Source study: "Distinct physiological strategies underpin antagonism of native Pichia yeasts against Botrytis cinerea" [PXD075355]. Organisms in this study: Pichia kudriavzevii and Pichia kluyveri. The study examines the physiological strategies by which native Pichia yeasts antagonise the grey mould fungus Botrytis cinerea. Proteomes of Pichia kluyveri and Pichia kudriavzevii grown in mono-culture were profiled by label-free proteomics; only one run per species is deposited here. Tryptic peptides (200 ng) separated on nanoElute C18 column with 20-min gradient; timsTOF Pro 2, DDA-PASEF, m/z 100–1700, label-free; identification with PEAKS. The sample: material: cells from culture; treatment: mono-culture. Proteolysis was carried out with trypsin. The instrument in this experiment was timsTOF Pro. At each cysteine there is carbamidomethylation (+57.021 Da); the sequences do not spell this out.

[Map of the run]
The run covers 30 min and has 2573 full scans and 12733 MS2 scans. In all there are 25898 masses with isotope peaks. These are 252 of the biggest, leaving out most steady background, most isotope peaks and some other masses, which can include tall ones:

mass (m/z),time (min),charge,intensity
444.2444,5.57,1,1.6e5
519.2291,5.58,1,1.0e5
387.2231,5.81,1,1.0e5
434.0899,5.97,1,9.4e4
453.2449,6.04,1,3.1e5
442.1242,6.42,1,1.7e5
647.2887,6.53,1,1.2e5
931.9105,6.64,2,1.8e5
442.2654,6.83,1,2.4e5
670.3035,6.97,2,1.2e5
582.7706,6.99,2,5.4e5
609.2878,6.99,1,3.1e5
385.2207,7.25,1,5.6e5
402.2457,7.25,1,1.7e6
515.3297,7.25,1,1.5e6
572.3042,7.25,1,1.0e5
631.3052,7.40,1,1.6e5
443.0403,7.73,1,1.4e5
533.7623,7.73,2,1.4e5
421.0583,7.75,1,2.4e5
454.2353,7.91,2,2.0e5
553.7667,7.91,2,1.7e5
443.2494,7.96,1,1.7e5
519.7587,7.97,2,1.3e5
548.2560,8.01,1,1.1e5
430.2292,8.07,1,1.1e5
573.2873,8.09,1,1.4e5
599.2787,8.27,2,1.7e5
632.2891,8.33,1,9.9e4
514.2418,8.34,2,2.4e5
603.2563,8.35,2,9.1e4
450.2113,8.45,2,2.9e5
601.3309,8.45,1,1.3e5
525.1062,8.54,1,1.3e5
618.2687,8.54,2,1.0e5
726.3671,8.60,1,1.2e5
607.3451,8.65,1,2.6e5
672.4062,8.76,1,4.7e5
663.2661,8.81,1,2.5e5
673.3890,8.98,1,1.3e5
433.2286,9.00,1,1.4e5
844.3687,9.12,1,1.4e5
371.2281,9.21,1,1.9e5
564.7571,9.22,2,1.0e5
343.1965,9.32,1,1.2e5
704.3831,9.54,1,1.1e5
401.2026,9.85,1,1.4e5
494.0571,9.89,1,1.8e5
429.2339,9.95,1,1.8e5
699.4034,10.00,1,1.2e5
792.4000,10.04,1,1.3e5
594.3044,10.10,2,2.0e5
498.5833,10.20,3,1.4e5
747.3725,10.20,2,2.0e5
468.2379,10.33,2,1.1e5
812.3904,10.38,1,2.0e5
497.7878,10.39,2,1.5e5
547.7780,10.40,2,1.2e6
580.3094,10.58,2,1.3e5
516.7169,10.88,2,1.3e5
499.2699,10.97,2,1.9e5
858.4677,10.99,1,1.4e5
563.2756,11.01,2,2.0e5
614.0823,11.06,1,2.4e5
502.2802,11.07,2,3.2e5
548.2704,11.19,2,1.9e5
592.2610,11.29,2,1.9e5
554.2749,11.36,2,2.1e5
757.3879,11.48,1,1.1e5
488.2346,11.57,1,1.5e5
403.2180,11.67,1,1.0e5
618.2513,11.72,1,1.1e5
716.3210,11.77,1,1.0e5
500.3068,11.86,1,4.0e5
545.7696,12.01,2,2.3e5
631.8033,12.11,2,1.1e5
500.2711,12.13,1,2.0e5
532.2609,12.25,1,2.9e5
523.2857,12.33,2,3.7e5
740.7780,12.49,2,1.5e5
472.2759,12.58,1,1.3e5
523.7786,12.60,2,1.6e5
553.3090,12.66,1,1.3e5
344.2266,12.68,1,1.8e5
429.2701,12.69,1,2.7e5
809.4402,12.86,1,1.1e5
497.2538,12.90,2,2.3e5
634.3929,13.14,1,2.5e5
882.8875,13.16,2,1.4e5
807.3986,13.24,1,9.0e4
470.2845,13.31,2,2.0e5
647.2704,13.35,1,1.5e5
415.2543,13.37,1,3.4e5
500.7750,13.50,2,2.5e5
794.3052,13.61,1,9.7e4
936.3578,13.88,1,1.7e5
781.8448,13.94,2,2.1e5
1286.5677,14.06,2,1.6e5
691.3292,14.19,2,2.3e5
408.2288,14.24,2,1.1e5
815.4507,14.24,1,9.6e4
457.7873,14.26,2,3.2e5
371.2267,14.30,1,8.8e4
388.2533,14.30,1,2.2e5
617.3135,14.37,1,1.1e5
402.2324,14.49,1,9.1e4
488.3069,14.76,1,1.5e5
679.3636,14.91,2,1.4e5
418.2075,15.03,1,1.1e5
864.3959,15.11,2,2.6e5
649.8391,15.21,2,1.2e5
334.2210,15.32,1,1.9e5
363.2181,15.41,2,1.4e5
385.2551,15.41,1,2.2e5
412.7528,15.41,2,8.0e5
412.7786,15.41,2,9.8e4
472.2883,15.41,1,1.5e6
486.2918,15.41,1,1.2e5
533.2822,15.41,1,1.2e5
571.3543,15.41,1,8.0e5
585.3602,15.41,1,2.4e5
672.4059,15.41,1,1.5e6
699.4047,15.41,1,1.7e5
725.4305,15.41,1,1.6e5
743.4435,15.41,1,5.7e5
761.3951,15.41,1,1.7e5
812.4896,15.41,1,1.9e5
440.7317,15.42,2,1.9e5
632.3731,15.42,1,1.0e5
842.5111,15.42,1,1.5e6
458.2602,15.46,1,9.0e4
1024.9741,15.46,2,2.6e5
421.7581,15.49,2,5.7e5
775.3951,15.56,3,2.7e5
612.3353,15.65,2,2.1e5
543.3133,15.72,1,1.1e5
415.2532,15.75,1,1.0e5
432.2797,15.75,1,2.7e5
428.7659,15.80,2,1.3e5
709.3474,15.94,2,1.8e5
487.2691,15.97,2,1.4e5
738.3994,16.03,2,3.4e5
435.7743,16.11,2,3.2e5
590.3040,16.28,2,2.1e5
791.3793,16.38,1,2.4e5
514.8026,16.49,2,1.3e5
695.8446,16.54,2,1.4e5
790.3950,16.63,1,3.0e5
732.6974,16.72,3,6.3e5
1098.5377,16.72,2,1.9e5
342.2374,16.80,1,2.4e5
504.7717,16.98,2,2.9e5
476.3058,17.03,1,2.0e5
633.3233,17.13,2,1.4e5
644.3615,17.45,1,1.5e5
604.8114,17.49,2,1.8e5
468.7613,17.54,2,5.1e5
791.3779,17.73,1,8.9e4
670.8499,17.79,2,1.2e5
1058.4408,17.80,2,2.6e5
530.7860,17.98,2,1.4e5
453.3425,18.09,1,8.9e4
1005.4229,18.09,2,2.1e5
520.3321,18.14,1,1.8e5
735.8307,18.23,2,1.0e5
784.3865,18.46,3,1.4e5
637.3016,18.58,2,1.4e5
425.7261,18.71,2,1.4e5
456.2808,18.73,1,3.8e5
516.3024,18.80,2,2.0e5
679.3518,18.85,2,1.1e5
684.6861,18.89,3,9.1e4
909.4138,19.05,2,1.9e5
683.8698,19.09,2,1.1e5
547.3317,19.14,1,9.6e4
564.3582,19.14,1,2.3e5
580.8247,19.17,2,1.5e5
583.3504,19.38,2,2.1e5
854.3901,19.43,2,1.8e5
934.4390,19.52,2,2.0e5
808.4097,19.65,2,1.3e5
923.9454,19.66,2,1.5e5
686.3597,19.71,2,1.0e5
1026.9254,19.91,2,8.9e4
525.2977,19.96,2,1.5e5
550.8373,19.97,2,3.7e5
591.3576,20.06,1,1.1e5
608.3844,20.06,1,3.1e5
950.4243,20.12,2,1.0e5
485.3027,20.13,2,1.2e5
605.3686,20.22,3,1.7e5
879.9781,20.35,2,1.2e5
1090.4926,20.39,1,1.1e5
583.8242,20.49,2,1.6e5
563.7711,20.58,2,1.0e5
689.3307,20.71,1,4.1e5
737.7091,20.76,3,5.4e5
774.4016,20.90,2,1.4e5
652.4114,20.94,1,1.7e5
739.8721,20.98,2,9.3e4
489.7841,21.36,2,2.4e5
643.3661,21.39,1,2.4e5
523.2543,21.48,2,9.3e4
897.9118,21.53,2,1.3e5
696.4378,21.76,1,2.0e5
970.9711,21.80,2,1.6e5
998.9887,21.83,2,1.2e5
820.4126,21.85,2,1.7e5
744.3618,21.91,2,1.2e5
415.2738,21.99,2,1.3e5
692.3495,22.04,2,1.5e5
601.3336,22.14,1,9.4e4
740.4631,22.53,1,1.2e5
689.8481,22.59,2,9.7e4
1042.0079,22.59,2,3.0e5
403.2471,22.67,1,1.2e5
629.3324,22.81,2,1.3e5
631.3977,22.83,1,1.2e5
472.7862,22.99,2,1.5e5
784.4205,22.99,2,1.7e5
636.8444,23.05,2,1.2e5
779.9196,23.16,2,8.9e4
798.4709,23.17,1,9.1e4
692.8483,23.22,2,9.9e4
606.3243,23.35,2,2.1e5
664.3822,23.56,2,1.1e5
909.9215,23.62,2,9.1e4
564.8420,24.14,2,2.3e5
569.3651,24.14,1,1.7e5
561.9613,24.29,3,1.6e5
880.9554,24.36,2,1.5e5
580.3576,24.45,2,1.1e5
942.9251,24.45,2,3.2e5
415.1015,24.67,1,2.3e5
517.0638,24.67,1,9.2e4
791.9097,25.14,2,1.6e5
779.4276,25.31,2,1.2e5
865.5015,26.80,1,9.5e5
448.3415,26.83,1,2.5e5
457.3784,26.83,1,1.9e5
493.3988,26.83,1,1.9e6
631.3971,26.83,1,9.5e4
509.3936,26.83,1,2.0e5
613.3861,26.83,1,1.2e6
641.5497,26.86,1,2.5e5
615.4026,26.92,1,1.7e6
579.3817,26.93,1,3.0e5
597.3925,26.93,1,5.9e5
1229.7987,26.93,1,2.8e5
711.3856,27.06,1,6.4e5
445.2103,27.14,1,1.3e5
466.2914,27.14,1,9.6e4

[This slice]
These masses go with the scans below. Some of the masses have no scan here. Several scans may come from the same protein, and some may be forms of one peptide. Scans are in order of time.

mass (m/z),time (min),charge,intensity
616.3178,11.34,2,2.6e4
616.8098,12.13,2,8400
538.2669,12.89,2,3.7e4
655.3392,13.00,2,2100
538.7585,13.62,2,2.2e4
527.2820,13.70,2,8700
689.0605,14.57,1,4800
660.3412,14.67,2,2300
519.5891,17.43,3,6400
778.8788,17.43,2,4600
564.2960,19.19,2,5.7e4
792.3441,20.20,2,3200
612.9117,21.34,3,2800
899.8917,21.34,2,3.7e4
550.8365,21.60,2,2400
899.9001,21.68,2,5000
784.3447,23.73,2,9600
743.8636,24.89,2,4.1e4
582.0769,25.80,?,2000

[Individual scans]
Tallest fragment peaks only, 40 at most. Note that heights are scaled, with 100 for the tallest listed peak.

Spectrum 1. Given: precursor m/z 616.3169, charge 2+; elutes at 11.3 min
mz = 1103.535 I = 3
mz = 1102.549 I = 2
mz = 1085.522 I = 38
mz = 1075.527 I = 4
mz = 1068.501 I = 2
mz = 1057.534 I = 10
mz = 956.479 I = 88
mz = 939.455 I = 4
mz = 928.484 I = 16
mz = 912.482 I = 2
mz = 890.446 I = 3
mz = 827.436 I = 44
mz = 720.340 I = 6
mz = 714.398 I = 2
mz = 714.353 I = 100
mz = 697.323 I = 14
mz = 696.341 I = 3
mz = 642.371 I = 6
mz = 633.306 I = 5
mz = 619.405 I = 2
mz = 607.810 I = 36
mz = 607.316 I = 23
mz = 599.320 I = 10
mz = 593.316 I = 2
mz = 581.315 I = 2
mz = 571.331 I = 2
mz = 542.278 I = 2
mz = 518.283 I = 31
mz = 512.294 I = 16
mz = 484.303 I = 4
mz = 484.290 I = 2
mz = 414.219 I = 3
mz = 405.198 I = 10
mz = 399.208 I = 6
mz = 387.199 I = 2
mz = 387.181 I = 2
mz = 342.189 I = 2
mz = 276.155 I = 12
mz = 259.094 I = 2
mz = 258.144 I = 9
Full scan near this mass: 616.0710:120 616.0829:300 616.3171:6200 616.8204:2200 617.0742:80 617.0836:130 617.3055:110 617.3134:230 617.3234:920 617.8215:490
Marked peaks: 258.144 is y2-H2O, 259.094 is int(EE), 276.155 is y2, 342.189 is b3, 399.208 is b4, 405.198 is y3, 414.219 is b8++, 484.303 is a5, 512.294 is b5, 518.283 is y4, 571.331 is a6, 581.315 is b6-H2O, 599.320 is b6, 607.316 is precursor-H2O++, 607.810 is precursor-NH3++, 633.306 is y5, 696.341 is b7-H2O, 697.323 is b7-NH3, 714.353 is b7, 720.340 is y6, 827.436 is b8, 890.446 is y8, 928.484 is a9, 939.455 is b9-NH3, 956.479 is b9, 1068.501 is b10-NH3, 1075.527 is y10, 1085.522 is b10
What it could be:
- RANGISDLEEK	confident, 99%

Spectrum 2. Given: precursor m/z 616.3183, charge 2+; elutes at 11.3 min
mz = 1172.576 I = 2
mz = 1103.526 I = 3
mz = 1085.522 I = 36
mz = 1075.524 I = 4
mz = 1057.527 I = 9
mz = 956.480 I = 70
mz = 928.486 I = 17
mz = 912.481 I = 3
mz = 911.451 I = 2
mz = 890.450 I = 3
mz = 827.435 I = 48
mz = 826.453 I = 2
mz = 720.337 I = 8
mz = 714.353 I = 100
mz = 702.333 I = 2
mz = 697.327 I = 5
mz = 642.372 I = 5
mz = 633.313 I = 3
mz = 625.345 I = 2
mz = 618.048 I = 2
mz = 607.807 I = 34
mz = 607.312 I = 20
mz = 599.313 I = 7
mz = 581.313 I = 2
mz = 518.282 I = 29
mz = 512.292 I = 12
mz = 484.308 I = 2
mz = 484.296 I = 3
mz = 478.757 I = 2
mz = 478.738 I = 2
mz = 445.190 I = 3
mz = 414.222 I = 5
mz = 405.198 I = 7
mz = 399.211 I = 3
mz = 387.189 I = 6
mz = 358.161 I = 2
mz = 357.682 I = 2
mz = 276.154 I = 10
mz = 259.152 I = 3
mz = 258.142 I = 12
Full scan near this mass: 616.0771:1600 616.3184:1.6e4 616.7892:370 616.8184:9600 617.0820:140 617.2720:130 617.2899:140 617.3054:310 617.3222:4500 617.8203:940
Same precursor as scan 1 and at about the same time. Recurring here: scan 1's b10, y2, y3, y4, y5, y6, y8 and y10.
Marked peaks: 258.142 is y2-H2O, 276.154 is y2, 357.682 is b7++, 358.161 is int(DLE), 387.189 is y3-H2O, 399.211 is b4, 405.198 is y3, 414.222 is b8++, 445.190 is int(SDLE), 478.738 is b9++, 484.296 is a5, 512.292 is b5, 518.282 is y4, 581.313 is b6-H2O, 607.312 is precursor-H2O++, 607.807 is precursor-NH3++, 633.313 is y5, 697.327 is b7-NH3, 702.333 is y6-H2O, 714.353 is b7, 720.337 is y6, 827.435 is b8, 890.450 is y8, 928.486 is a9, 956.480 is b9, 1057.527 is y10-H2O, 1075.524 is y10, 1085.522 is b10
What it could be:
- RANGISDLEEK	confident, 99%

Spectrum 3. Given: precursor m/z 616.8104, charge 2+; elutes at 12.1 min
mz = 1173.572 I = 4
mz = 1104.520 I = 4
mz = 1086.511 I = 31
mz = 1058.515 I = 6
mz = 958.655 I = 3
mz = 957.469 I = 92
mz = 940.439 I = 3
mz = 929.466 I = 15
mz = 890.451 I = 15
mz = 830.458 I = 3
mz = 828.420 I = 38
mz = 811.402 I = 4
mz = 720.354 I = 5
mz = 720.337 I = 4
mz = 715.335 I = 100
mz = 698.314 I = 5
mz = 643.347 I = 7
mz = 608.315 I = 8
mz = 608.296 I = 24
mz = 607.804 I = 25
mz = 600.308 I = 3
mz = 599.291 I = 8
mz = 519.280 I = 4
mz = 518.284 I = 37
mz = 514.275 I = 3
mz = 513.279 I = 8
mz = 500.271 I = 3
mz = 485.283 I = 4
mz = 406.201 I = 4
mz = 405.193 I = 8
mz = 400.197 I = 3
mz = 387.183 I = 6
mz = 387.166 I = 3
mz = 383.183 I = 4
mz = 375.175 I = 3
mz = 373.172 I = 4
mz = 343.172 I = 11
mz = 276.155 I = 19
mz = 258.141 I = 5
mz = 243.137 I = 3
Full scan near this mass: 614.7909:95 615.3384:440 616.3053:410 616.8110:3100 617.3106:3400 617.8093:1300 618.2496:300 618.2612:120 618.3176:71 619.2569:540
Against scan 2, the neutral mass is about 0.98 Da heavier. The peaks in common include that scan's y2, y3, y4, y6 and y8. Moved by the same mass: that scan's b4 to 400.197, b5 to 513.279, b7 to 715.335, b8 to 828.420, b9 to 957.469.
Marked peaks: 258.141 is y2-H2O, 276.155 is y2, 343.172 is b3, 373.172 is int(N(+0.98)GIS), 387.183 is y3-H2O, 400.197 is b4, 405.193 is y3, 406.201 is b8-NH3++, 485.283 is a5, 500.271 is y4-H2O, 513.279 is b5, 518.284 is y4, 600.308 is b6, 607.804 is precursor-H2O++, 608.296 is precursor-NH3++, 698.314 is b7-NH3, 715.335 is b7, 720.337 is y6, 811.402 is b8-NH3, 828.420 is b8, 890.451 is y8, 929.466 is a9, 940.439 is b9-NH3, 957.469 is b9, 1058.515 is y10-H2O, 1086.511 is b10
What it could be:
- RAN(+0.98)GISDLEEK	confident, 98%

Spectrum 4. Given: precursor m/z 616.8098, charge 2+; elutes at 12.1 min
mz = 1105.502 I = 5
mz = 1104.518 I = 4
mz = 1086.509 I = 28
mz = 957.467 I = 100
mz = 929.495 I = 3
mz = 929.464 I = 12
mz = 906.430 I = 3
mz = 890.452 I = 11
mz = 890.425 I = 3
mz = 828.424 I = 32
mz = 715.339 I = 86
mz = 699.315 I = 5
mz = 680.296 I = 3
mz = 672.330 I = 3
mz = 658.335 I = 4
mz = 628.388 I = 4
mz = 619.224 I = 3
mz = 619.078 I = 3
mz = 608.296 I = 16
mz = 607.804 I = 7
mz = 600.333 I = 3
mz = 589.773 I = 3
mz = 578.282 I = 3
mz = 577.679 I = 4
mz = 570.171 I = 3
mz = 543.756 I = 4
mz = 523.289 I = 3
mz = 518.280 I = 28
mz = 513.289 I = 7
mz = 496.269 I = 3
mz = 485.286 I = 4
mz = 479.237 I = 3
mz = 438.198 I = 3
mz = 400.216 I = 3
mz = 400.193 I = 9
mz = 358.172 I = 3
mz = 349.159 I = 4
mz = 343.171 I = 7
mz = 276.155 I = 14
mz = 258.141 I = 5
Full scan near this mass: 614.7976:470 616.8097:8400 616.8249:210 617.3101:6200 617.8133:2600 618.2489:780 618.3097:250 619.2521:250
The same precursor as scan 3 and at about the same time. Recurring here: scan 3's b4, b7, b8, b9, b10, y2, y4 and y8.
Marked peaks: 258.141 is y2-H2O, 276.155 is y2, 343.171 is b3, 358.172 is b7++, 400.193 is b4, 479.237 is b9++, 518.280 is y4, 543.756 is b10++, 607.804 is precursor-H2O++, 608.296 is precursor-NH3++, 715.339 is b7, 828.424 is b8, 890.452 is y8, 929.464 is a9, 957.467 is b9, 1086.509 is b10
What it could be:
- RAN(+0.98)GISDLEEK	confident, 98%

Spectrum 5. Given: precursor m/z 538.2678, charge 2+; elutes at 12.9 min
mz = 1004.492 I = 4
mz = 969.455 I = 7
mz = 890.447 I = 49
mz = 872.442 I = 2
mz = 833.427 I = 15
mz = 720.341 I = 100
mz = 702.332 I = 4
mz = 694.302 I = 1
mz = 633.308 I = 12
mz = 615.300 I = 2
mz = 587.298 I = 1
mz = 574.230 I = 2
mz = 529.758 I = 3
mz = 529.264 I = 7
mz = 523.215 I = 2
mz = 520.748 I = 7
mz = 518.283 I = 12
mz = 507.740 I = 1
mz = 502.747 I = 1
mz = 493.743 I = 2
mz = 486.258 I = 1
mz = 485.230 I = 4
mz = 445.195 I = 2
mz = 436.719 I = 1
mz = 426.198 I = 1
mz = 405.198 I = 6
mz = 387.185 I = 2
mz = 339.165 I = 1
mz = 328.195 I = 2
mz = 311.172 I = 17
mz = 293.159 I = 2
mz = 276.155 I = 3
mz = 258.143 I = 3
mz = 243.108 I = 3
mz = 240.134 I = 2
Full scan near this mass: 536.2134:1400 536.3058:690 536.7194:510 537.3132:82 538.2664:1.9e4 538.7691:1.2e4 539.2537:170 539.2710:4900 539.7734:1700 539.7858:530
Against scan 1, the neutral mass is about 156.10 Da lighter. Shared peaks include scan 1's y2, y3, y4, y5, y6 and y8. Shifted by that mass: scan 1's b4 to 243.108 (b3 here).
Marked peaks: 243.108 is b3, 258.143 is y2-H2O, 276.155 is y2, 339.165 is b4-NH3, 387.185 is y3-H2O, 405.198 is y3, 426.198 is b5-NH3, 436.719 is y8-H2O++, 445.195 is int(SDLE), 493.743 is y9-H2O++, 502.747 is y9++, 518.283 is y4, 529.264 is precursor-H2O++, 529.758 is precursor-NH3++, 615.300 is y5-H2O, 633.308 is y5, 702.332 is y6-H2O, 720.341 is y6, 833.427 is y7, 872.442 is y8-H2O, 890.447 is y8, 1004.492 is y9
What it could be:
- ANGISDLEEK	confident, 99%

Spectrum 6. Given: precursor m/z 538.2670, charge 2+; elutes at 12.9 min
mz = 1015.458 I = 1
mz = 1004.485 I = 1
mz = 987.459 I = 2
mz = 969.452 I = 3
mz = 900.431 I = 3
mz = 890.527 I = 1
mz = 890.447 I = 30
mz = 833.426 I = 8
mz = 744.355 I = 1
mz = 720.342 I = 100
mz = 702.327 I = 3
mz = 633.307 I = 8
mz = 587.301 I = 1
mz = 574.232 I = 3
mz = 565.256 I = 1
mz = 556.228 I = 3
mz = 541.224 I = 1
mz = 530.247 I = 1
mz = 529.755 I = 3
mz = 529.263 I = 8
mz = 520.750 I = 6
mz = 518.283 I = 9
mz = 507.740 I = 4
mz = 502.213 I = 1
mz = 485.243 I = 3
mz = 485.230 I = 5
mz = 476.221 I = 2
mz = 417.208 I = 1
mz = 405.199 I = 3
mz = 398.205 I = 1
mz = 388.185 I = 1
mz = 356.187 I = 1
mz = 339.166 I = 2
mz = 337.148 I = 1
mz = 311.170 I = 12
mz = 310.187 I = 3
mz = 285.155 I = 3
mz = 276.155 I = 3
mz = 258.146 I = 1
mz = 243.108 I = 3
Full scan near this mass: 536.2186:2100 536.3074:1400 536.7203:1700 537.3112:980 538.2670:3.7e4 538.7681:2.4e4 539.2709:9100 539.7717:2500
The same precursor as scan 5 and at about the same time. Shared peaks include scan 5's y2, y3, y4, y5, y6, y7, y8 and y9.
Marked peaks: 243.108 is b3, 258.146 is y2-H2O, 276.155 is y2, 285.155 is int(NGI), 339.166 is b4-NH3, 356.187 is b4, 405.199 is y3, 518.283 is y4, 529.263 is precursor-H2O++, 529.755 is precursor-NH3++, 541.224 is b6-NH3, 633.307 is y5, 702.327 is y6-H2O, 720.342 is y6, 833.426 is y7, 890.447 is y8, 987.459 is y9-NH3, 1004.485 is y9
What it could be:
- ANGISDLEEK	confident, 99%

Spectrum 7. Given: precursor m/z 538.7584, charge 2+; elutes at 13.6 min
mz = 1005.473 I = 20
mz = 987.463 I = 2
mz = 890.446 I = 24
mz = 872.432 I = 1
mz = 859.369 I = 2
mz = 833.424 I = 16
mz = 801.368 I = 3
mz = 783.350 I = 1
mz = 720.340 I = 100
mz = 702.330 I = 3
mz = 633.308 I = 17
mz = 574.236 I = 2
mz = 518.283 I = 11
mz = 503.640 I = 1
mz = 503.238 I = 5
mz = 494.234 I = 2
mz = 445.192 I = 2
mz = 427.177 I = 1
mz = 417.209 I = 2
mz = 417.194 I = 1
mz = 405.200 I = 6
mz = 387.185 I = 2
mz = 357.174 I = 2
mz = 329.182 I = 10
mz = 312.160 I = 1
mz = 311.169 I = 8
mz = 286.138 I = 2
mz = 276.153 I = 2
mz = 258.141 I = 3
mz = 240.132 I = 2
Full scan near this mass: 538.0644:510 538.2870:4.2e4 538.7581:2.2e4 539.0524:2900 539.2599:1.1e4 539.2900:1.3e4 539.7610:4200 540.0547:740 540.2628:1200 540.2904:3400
Relative to scan 5, this peptide measures about 0.98 Da heavier. Recurring here: that scan's y2, y3, y4, y5, y6, y7 and y8. Shifted by that mass, divided by the ion's charge: scan 5's y9 to 1005.473, y9++ to 503.238.
Marked peaks: 258.141 is y2-H2O, 276.153 is y2, 286.138 is int(N(+0.98)GI), 329.182 is a4, 357.174 is b4, 387.185 is y3-H2O, 405.200 is y3, 417.209 is y7++, 427.177 is b5-NH3, 445.192 is int(SDLE), 494.234 is y9-H2O++, 503.238 is y9++, 518.283 is y4, 633.308 is y5, 702.330 is y6-H2O, 720.340 is y6, 783.350 is b8-H2O, 801.368 is b8, 833.424 is y7, 872.432 is y8-H2O, 890.446 is y8, 987.463 is y9-H2O, 1005.473 is y9
What it could be:
- AN(+0.98)GISDLEEK	confident, 99%

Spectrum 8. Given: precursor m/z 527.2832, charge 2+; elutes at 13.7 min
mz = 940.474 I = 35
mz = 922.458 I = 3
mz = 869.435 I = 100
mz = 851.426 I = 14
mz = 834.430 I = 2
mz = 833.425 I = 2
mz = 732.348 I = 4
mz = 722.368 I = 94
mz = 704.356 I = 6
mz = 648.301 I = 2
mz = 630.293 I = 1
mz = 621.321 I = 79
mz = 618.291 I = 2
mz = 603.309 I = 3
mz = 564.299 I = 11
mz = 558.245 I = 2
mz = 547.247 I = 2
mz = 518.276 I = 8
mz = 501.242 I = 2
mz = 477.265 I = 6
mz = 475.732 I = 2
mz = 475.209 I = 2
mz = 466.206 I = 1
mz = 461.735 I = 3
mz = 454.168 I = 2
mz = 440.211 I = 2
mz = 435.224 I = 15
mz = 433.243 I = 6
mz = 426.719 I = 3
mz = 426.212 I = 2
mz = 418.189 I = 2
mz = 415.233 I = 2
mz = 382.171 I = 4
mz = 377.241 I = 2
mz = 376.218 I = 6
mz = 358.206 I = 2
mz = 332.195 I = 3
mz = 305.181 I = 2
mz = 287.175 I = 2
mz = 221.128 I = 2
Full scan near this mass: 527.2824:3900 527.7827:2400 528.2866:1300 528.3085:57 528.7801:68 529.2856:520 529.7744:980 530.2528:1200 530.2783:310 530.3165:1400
Marked peaks: 287.175 is y3-H2O, 305.181 is y3, 332.195 is b3, 358.206 is y4-H2O, 376.218 is y4, 415.233 is b4-H2O, 426.212 is y9-H2O++, 433.243 is b4, 435.224 is y9++, 461.735 is y10-H2O++, 477.265 is y5, 518.276 is precursor-H2O++, 564.299 is y6, 603.309 is y7-H2O, 621.321 is y7, 704.356 is y8-H2O, 722.368 is y8, 851.426 is y9-H2O, 869.435 is y9, 922.458 is y10-H2O, 940.474 is y10
What it could be:
- LAFTGSTATGK	tentative, 50%
- IAFTGSTATGK	tentative, 50%

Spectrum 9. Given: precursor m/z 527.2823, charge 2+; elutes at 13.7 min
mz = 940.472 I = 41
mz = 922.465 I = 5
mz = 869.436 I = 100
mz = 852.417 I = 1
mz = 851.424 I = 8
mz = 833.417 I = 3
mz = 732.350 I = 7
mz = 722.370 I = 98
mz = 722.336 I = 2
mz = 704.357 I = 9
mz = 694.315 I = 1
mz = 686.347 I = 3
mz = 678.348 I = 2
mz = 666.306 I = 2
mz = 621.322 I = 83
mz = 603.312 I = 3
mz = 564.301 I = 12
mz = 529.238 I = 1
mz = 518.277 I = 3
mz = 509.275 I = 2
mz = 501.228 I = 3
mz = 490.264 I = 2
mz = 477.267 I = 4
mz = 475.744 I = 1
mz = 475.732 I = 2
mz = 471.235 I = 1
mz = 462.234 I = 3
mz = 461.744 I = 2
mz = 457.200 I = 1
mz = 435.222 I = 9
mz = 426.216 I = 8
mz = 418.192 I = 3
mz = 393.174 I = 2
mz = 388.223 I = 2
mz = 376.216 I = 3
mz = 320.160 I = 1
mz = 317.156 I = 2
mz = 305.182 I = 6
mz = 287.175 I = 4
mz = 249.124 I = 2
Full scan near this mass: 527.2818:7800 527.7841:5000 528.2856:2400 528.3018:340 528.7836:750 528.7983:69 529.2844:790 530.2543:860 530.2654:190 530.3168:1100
Marked peaks: 249.124 is int(FT), 287.175 is y3-H2O, 305.182 is y3, 320.160 is int(AFT), 376.216 is y4, 393.174 is int(FTGS), 426.216 is y9-H2O++, 435.222 is y9++, 462.234 is y10-NH3++, 477.267 is y5, 490.264 is b5, 518.277 is precursor-H2O++, 564.301 is y6, 603.312 is y7-H2O, 621.322 is y7, 678.348 is b7, 704.357 is y8-H2O, 722.370 is y8, 851.424 is y9-H2O, 852.417 is y9-NH3, 869.436 is y9, 922.465 is y10-H2O, 940.472 is y10
What it could be:
- LAFTGSTATGK	tentative, 50%
- IAFTGSTATGK	tentative, 50%

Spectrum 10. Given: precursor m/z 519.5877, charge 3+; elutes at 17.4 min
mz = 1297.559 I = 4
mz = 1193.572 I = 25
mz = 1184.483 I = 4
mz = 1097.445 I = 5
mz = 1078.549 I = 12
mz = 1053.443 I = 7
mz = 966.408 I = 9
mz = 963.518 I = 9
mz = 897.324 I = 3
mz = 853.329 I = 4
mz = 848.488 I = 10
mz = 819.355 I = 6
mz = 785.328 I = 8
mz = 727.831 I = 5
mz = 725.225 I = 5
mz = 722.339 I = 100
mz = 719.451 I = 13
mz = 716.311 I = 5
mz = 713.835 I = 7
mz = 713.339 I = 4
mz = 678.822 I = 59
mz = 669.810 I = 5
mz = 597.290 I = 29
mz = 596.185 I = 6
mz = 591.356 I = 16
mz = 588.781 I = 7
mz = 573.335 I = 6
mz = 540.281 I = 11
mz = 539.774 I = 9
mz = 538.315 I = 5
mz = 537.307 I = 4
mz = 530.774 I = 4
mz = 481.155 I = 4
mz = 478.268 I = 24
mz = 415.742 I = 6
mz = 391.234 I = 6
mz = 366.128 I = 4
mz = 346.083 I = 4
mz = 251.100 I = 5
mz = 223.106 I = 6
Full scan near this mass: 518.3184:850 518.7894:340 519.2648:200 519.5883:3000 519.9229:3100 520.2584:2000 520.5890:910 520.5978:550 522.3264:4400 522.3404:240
Marked peaks: 366.128 is int(SYD), 391.234 is y3, 415.742 is y7-H2O++, 478.268 is y4, 481.155 is int(SYDD), 530.774 is y9-H2O++, 539.774 is y9++, 573.335 is y5-H2O, 588.781 is y10-NH3++, 591.356 is y5, 597.290 is y10++, 669.810 is y11-H2O++, 678.822 is y11++, 713.339 is y12-H2O++, 713.835 is y12-NH3++, 719.451 is y6, 722.339 is y12++, 848.488 is y7, 963.518 is y8, 966.408 is b8, 1078.549 is y9, 1193.572 is y10, 1297.559 is b11
What it could be:
- LSYDDDEKLSMIK	confident, 99%

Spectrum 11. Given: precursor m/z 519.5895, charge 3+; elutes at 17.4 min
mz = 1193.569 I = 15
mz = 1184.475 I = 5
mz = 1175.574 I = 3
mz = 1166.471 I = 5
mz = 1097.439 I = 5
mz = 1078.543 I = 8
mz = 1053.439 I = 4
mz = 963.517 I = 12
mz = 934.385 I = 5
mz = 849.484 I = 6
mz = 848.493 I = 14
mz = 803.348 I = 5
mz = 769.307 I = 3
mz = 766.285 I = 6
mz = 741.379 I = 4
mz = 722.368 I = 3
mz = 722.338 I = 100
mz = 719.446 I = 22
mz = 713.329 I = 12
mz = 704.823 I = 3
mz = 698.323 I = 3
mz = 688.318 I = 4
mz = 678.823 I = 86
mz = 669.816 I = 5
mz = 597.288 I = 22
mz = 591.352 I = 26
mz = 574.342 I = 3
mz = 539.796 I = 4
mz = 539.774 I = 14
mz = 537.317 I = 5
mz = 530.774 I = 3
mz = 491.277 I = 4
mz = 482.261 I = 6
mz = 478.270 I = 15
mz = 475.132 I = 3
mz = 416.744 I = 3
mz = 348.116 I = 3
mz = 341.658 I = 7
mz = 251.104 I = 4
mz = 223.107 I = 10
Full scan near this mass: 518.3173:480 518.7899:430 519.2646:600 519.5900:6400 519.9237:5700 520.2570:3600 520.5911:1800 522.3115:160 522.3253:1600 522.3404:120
Same precursor as scan 10 and at about the same time. The peaks in common include that scan's y7, y8, y9, y9++, y10, y10++, y11++ and y12++.
Marked peaks: 223.107 is int(SY-CO), 251.104 is int(SY), 475.132 is int(DDDE), 478.270 is y4, 482.261 is y8++, 530.774 is y9-H2O++, 539.774 is y9++, 591.352 is y5, 597.288 is y10++, 669.816 is y11-H2O++, 678.823 is y11++, 713.329 is y12-H2O++, 719.446 is y6, 722.338 is y12++, 848.493 is y7, 963.517 is y8, 1078.543 is y9, 1193.569 is y10
What it could be:
- LSYDDDEKLSMIK	confident, 99%

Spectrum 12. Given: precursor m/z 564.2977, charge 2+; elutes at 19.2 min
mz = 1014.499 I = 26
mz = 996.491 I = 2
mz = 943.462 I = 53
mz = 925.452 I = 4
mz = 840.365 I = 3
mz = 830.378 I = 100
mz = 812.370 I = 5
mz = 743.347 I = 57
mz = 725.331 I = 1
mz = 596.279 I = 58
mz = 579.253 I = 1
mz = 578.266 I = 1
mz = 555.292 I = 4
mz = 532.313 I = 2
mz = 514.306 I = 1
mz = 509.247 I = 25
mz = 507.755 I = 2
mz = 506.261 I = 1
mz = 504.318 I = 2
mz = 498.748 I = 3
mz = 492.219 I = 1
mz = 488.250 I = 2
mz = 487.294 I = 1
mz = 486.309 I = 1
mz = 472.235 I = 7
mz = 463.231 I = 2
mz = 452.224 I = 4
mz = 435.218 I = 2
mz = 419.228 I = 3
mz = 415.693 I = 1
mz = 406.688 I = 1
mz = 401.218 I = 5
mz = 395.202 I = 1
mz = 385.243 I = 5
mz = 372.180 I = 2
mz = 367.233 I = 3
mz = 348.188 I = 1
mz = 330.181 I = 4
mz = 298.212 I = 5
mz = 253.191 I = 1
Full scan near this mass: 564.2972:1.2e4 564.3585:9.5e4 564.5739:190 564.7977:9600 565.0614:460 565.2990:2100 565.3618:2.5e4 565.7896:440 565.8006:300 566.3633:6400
Marked peaks: 298.212 is b3, 330.181 is int(LSF-H2O), 348.188 is int(LSF), 367.233 is b4-H2O, 372.180 is y7++, 385.243 is b4, 395.202 is y3, 406.688 is y8-H2O++, 415.693 is y8++, 419.228 is int(ALSF), 452.224 is y4, 463.231 is y9-H2O++, 472.235 is y9++, 492.219 is y5-NH3, 498.748 is y10-H2O++, 504.318 is a5, 507.755 is y10++, 509.247 is y5, 514.306 is b5-H2O, 532.313 is b5, 555.292 is precursor-H2O++, 578.266 is y6-H2O, 579.253 is y6-NH3, 596.279 is y6, 725.331 is y7-H2O, 743.347 is y7, 812.370 is y8-H2O, 830.378 is y8, 925.452 is y9-H2O, 943.462 is y9, 996.491 is y10-H2O, 1014.499 is y10
What it could be:
- IALSFSGGGYR	confident, 99%

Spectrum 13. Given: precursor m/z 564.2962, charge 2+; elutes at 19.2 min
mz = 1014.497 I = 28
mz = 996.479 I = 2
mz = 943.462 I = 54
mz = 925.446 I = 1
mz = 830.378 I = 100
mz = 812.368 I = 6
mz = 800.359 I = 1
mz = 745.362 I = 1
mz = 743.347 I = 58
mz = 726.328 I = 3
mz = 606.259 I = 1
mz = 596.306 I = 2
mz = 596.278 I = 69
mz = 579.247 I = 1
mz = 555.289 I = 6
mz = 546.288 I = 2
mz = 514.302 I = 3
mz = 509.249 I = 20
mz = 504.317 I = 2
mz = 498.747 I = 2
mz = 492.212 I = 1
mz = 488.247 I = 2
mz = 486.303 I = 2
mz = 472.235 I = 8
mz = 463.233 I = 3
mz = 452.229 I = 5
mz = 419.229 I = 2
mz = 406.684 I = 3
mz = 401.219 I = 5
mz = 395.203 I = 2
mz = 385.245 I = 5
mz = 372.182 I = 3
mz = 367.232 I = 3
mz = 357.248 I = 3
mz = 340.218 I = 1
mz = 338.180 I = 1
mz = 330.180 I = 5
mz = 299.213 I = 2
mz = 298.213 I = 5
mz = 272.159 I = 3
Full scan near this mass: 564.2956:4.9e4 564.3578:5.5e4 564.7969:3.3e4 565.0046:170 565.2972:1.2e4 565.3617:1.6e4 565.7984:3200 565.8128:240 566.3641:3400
Same precursor as scan 12 and at about the same time. Shared peaks include scan 12's y4, y5, y6, y7, y8, y9, y9++ and y10.
Marked peaks: 272.159 is int(ALS), 298.213 is b3, 338.180 is y2, 357.248 is a4, 367.232 is b4-H2O, 385.245 is b4, 395.203 is y3, 406.684 is y8-H2O++, 419.229 is int(ALSF), 452.229 is y4, 463.233 is y9-H2O++, 472.235 is y9++, 498.747 is y10-H2O++, 509.249 is y5, 514.302 is b5-H2O, 555.289 is precursor-H2O++, 579.247 is y6-NH3, 596.278 is y6, 743.347 is y7, 812.368 is y8-H2O, 830.378 is y8, 925.446 is y9-H2O, 943.462 is y9, 1014.497 is y10
What it could be:
- IALSFSGGGYR	confident, 99%

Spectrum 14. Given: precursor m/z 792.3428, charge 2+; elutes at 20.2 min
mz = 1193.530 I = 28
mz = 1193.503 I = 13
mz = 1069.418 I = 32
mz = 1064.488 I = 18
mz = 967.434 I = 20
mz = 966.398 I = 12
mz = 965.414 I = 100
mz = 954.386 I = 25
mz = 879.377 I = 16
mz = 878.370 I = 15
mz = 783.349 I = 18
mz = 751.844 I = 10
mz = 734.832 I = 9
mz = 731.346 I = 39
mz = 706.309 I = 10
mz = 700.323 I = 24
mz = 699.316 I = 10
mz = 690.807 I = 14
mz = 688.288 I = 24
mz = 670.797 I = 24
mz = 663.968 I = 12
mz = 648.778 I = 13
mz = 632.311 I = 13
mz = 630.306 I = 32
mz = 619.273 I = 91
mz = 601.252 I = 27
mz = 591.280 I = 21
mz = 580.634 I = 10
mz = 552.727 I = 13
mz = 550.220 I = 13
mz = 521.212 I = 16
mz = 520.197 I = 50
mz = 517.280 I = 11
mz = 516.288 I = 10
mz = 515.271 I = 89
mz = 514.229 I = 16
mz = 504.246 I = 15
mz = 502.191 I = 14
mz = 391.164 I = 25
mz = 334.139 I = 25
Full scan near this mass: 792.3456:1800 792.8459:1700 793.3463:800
Marked peaks: 334.139 is int(GFE), 391.164 is b4, 502.191 is b5-H2O, 515.271 is y4, 520.197 is b5, 591.280 is a6, 601.252 is b6-H2O, 619.273 is b6, 630.306 is y5, 670.797 is y11++, 688.288 is b7-H2O, 690.807 is y12-NH3++, 699.316 is y12++, 706.309 is b7, 731.346 is y6, 734.832 is y13++, 783.349 is precursor-H2O++, 878.370 is y7, 879.377 is y7 M+1, 954.386 is b9, 965.414 is y8, 1064.488 is y9, 1069.418 is b10, 1193.530 is y10
What it could be:
- DAGFEVSM(+15.99)TDPWGR	confident, 99%

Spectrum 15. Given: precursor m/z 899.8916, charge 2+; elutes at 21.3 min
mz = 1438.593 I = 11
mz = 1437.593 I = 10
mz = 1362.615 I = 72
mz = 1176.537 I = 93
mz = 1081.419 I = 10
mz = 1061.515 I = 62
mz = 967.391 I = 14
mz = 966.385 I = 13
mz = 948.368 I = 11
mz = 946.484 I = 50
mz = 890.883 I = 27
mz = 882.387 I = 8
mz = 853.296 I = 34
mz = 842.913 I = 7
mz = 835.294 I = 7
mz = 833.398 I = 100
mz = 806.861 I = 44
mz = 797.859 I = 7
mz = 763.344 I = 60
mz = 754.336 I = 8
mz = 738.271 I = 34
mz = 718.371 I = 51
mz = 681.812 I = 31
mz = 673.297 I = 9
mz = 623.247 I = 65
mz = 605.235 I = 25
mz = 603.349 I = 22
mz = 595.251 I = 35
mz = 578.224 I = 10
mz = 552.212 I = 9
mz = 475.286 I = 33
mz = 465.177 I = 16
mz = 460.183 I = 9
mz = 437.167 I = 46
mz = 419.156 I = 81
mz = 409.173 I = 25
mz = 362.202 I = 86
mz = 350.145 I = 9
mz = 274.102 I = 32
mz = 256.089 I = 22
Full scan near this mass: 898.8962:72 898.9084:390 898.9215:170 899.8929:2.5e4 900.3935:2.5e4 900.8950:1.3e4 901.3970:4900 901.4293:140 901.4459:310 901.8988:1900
Marked peaks: 256.089 is b3-H2O, 274.102 is b3, 362.202 is y3, 409.173 is a4, 419.156 is b4-H2O, 437.167 is b4, 465.177 is int(YWD), 475.286 is y4, 552.212 is int(SYWD), 595.251 is a5, 603.349 is y5, 605.235 is b5-H2O, 623.247 is b5, 673.297 is y11-NH3++, 681.812 is y11++, 718.371 is y6, 738.271 is b6, 754.336 is y12-H2O++, 763.344 is y12++, 797.859 is y13-H2O++, 806.861 is y13++, 833.398 is y7, 835.294 is b7-H2O, 853.296 is b7, 890.883 is precursor-H2O++, 946.484 is y8, 948.368 is b8-H2O, 966.385 is b8, 967.391 is b8 M+1, 1061.515 is y9, 1081.419 is b9, 1176.537 is y10, 1362.615 is y11, 1437.593 is b12, 1438.593 is b12 M+1
What it could be:
- DASYWDDLDDQISQK	confident, 99%

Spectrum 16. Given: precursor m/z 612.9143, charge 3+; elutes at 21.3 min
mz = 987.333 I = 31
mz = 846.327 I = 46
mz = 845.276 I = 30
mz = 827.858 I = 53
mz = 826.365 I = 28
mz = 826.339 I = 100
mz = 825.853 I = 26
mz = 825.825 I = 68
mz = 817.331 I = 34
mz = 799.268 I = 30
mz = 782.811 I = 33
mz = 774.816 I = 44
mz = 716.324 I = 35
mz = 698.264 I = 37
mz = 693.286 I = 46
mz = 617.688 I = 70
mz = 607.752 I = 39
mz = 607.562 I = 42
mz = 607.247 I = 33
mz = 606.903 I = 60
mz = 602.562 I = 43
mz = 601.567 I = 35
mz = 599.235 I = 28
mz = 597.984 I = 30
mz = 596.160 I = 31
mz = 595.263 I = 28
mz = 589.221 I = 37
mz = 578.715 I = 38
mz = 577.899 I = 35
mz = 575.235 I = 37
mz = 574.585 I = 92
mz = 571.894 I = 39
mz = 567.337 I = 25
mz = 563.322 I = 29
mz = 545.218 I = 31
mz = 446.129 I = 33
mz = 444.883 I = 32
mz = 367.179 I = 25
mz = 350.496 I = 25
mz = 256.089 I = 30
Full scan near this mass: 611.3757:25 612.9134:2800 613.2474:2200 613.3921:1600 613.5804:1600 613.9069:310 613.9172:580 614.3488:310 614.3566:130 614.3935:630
Marked peaks: 256.089 is b3-H2O, 599.235 is y10-NH3++, 606.903 is precursor-H2O+++, 607.247 is precursor-NH3+++, 607.752 is y10++, 817.331 is y13-NH3++, 825.825 is y13++
What it could be:
- DASYWDDLDDQISQK plus a calcium ion in place of two protons (+37.947 Da), site not determined	doubtful, 35%

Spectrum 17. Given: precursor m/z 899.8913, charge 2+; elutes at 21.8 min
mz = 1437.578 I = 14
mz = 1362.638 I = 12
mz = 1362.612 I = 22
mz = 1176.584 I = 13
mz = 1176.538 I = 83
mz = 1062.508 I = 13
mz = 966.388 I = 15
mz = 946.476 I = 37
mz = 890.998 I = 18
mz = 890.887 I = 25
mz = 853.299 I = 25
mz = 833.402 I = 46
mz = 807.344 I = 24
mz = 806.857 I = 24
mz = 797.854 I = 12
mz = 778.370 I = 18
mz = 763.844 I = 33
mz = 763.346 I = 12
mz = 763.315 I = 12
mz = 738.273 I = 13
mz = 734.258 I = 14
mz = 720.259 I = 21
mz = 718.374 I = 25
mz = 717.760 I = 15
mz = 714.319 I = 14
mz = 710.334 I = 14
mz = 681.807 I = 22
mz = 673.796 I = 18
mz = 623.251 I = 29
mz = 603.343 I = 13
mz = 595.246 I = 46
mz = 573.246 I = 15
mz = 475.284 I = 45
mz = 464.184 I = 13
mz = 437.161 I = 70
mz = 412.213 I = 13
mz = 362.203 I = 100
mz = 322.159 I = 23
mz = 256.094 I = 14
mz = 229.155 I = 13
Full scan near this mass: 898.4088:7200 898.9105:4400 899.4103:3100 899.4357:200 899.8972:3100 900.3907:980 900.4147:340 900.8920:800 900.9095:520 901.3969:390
The same precursor as scan 15 and at about the same time. Recurring here: scan 15's y6, y7, y8, y10, y11, y11++, y12++ and y13++.
Marked peaks: 256.094 is b3-H2O, 362.203 is y3, 437.161 is b4, 475.284 is y4, 595.246 is a5, 603.343 is y5, 623.251 is b5, 681.807 is y11++, 718.374 is y6, 720.259 is b6-H2O, 738.273 is b6, 763.346 is y12++, 797.854 is y13-H2O++, 806.857 is y13++, 833.402 is y7, 853.299 is b7, 890.887 is precursor-H2O++, 946.476 is y8, 966.388 is b8, 1176.538 is y10, 1362.612 is y11, 1437.578 is b12
What it could be:
- DASYWDDLDDQISQK	confident, 99%

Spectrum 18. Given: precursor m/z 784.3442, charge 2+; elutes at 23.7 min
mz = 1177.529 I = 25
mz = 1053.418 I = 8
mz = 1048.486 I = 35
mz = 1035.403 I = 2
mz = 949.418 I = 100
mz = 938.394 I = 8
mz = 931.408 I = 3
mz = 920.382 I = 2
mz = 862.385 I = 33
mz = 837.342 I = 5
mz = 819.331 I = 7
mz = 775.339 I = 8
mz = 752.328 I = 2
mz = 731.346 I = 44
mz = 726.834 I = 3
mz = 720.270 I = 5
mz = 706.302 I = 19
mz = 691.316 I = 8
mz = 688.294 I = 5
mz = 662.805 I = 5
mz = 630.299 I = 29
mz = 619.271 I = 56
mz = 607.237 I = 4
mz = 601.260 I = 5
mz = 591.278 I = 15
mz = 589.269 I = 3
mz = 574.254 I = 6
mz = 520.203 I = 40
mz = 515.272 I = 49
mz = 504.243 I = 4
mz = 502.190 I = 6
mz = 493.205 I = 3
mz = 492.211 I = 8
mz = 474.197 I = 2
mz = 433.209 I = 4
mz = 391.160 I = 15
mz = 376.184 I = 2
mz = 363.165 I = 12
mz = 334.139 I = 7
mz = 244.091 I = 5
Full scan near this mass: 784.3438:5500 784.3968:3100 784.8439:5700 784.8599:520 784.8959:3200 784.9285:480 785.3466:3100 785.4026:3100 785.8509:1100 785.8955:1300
Compared with scan 14, this peptide measures about 16.00 Da lighter. The peaks in common include scan 14's b4, b5, b6, b7, y4, y5 and y6. Moved by the same mass: that scan's b9 to 938.394, b10 to 1053.418, y7 to 862.385, y8 to 949.418, y9 to 1048.486.
Marked peaks: 244.091 is b3, 334.139 is int(GFE), 363.165 is a4, 376.184 is int(FEV), 391.160 is b4, 433.209 is int(GFEV), 492.211 is a5, 502.190 is b5-H2O, 515.272 is y4, 520.203 is b5, 589.269 is y10++, 591.278 is a6, 601.260 is b6-H2O, 619.271 is b6, 630.299 is y5, 662.805 is y11++, 688.294 is b7-H2O, 691.316 is y12++, 706.302 is b7, 726.834 is y13++, 731.346 is y6, 775.339 is precursor-H2O++, 819.331 is b8-H2O, 837.342 is b8, 862.385 is y7, 920.382 is b9-H2O, 931.408 is y8-H2O, 938.394 is b9, 949.418 is y8, 1035.403 is b10-H2O, 1048.486 is y9, 1053.418 is b10, 1177.529 is y10
What it could be:
- DAGFEVSMTDPWGR	confident, 99%

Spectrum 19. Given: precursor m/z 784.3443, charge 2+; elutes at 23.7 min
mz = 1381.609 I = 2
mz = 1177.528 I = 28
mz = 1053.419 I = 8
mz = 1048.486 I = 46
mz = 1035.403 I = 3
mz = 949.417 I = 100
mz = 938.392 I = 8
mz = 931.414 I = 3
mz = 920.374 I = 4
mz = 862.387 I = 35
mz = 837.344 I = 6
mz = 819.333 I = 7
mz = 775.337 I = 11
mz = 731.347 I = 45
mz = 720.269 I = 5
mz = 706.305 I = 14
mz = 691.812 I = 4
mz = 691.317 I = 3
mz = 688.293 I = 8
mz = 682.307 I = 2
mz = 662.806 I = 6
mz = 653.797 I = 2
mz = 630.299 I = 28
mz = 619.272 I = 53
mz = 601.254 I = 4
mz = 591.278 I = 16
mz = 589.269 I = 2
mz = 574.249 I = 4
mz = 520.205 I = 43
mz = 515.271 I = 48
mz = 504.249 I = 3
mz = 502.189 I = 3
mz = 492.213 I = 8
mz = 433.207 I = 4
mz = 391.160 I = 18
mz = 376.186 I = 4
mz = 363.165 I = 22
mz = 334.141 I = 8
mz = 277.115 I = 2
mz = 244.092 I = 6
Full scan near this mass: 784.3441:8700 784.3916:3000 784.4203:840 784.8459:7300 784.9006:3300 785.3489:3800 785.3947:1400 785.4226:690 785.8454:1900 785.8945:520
Same precursor as scan 18 and at about the same time. The peaks in common include scan 18's y6, y7, y8, y9, y10, y10++, y11++ and y12++.
Marked peaks: 244.092 is b3, 334.141 is int(GFE), 363.165 is a4, 376.186 is int(FEV), 391.160 is b4, 433.207 is int(GFEV), 502.189 is b5-H2O, 515.271 is y4, 520.205 is b5, 589.269 is y10++, 591.278 is a6, 619.272 is b6, 630.299 is y5, 653.797 is y11-H2O++, 662.806 is y11++, 682.307 is y12-H2O++, 688.293 is b7-H2O, 691.317 is y12++, 706.305 is b7, 731.347 is y6, 775.337 is precursor-H2O++, 819.333 is b8-H2O, 837.344 is b8, 862.387 is y7, 920.374 is b9-H2O, 931.414 is y8-H2O, 938.392 is b9, 949.417 is y8, 1035.403 is b10-H2O, 1048.486 is y9, 1053.419 is b10, 1177.528 is y10, 1381.609 is y12
What it could be:
- DAGFEVSMTDPWGR	confident, 99%

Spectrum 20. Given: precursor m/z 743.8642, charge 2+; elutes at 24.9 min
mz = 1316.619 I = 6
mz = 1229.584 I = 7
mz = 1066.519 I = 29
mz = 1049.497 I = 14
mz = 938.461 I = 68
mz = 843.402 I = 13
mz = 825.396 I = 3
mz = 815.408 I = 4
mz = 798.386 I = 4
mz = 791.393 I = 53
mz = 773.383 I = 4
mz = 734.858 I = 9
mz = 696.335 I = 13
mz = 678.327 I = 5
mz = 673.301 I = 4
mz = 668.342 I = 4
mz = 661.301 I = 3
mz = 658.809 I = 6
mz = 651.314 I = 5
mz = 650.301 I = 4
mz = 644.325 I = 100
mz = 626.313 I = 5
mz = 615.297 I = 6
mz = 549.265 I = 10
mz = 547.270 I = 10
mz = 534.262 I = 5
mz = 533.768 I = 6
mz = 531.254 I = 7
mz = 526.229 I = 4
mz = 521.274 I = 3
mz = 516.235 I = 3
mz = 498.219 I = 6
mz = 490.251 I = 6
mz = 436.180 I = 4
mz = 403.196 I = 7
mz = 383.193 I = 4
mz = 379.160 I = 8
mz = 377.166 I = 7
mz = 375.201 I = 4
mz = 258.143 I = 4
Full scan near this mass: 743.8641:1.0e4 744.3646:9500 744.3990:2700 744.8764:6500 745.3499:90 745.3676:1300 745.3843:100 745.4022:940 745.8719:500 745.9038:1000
Marked peaks: 258.143 is b3, 377.166 is y3, 379.160 is int(SYQ), 383.193 is int(PGLD), 403.196 is b4-H2O, 490.251 is y4, 498.219 is int(PGLDD), 521.274 is a5, 526.229 is int(SYQF), 531.254 is b5-H2O, 533.768 is y9++, 547.270 is y5, 549.265 is b5, 615.297 is y10++, 626.313 is y6-H2O, 644.325 is y6, 650.301 is y11-NH3++, 658.809 is y11++, 668.342 is a6, 678.327 is b6-H2O, 696.335 is b6, 734.858 is precursor-H2O++, 773.383 is y7-H2O, 791.393 is y7, 815.408 is a7, 825.396 is b7-H2O, 843.402 is b7, 938.461 is y8, 1049.497 is y9-NH3, 1066.519 is y9, 1229.584 is y10, 1316.619 is y11
What it could be:
- GLSYQFFPGLDDK	confident, 99%

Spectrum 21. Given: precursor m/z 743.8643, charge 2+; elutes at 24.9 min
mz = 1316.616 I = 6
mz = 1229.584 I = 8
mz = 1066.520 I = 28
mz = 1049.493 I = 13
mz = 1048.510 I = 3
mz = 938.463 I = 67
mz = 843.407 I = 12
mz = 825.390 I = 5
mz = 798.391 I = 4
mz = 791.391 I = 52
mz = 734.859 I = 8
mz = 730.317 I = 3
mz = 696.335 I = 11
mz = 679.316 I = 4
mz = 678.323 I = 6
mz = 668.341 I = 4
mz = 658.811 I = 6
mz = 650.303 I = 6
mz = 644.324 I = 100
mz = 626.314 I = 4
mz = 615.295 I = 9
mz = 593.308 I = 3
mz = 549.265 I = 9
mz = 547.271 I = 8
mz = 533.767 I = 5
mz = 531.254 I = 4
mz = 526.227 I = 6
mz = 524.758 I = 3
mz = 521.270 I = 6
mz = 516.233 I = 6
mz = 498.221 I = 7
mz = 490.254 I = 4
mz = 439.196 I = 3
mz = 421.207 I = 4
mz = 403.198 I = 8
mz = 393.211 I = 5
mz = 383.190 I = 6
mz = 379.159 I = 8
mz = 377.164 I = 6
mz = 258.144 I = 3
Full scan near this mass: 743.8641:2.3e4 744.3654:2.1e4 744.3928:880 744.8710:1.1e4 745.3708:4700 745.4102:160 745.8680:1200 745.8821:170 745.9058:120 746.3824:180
The same precursor as scan 20 and at about the same time. Shared peaks include that scan's y7, y8, y9, y9++, y10, y10++, y11 and y11++.
Marked peaks: 258.144 is b3, 377.164 is y3, 379.159 is int(SYQ), 383.190 is int(PGLD), 393.211 is a4, 403.198 is b4-H2O, 421.207 is b4, 439.196 is int(YQF), 490.254 is y4, 498.221 is int(PGLDD), 521.270 is a5, 524.758 is y9-H2O++, 526.227 is int(SYQF), 531.254 is b5-H2O, 533.767 is y9++, 547.271 is y5, 549.265 is b5, 615.295 is y10++, 626.314 is y6-H2O, 644.324 is y6, 650.303 is y11-NH3++, 658.811 is y11++, 668.341 is a6, 678.323 is b6-H2O, 696.335 is b6, 734.859 is precursor-H2O++, 791.391 is y7, 825.390 is b7-H2O, 843.407 is b7, 938.463 is y8, 1048.510 is y9-H2O, 1049.493 is y9-NH3, 1066.520 is y9, 1229.584 is y10, 1316.616 is y11
What it could be:
- GLSYQFFPGLDDK	confident, 99%

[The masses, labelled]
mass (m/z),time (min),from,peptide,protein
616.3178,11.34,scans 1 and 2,RANGISDLEEK,Lysophospholipase (A0AAV5R1Z9)
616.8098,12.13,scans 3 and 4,RAN(+0.98)GISDLEEK,Lysophospholipase (A0AAV5R1Z9)
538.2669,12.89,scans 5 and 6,ANGISDLEEK,Lysophospholipase (A0AAV5R1Z9)
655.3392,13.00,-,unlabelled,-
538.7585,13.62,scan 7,AN(+0.98)GISDLEEK,Lysophospholipase (A0AAV5R1Z9)
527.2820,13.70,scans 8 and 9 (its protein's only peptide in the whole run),LAFTGSTATGK (I or L uncertain),"Aldehyde dehydrogenase 5, mitochondrial (A0A099P395) (rests on one peptide)"
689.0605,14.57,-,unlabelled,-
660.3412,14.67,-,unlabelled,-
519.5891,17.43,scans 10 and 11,LSYDDDEKLSMIK,Lysophospholipase (A0AAV5R1Z9)
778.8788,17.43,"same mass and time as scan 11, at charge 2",LSYDDDEKLSMIK,Lysophospholipase (A0AAV5R1Z9)
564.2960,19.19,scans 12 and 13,IALSFSGGGYR,Lysophospholipase (A0AAV5R1Z9)
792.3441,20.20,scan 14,DAGFEVSM(+15.99)TDPWGR,Lysophospholipase (A0AAV5R1Z9)
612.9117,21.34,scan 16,"DASYWDDLDDQISQK and a calcium ion in place of two protons (+37.947 Da), position not fixed by the fragments (only a guess)","Lysophospholipase (A0AAV5R1Z9), if the peptide is right"
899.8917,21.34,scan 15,DASYWDDLDDQISQK,Lysophospholipase (A0AAV5R1Z9)
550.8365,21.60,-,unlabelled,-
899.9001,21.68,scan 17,DASYWDDLDDQISQK,Lysophospholipase (A0AAV5R1Z9)
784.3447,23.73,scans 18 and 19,DAGFEVSMTDPWGR,Lysophospholipase (A0AAV5R1Z9)
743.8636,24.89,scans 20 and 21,GLSYQFFPGLDDK,Lysophospholipase (A0AAV5R1Z9)
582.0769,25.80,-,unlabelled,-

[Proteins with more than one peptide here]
- Scans 1, 2, 3, 4, 5, 6, 7, 10, 11, 12, 13, 14, 15, 17, 18, 19, 20 and 21: 7 peptides of Lysophospholipase (DAPK24_012490, A0AAV5R1Z9). These scans cover residues 51-61, 104-114, 199-213, 215-241 and 526-538 of its 677 residues. Scan 16 may belong here too.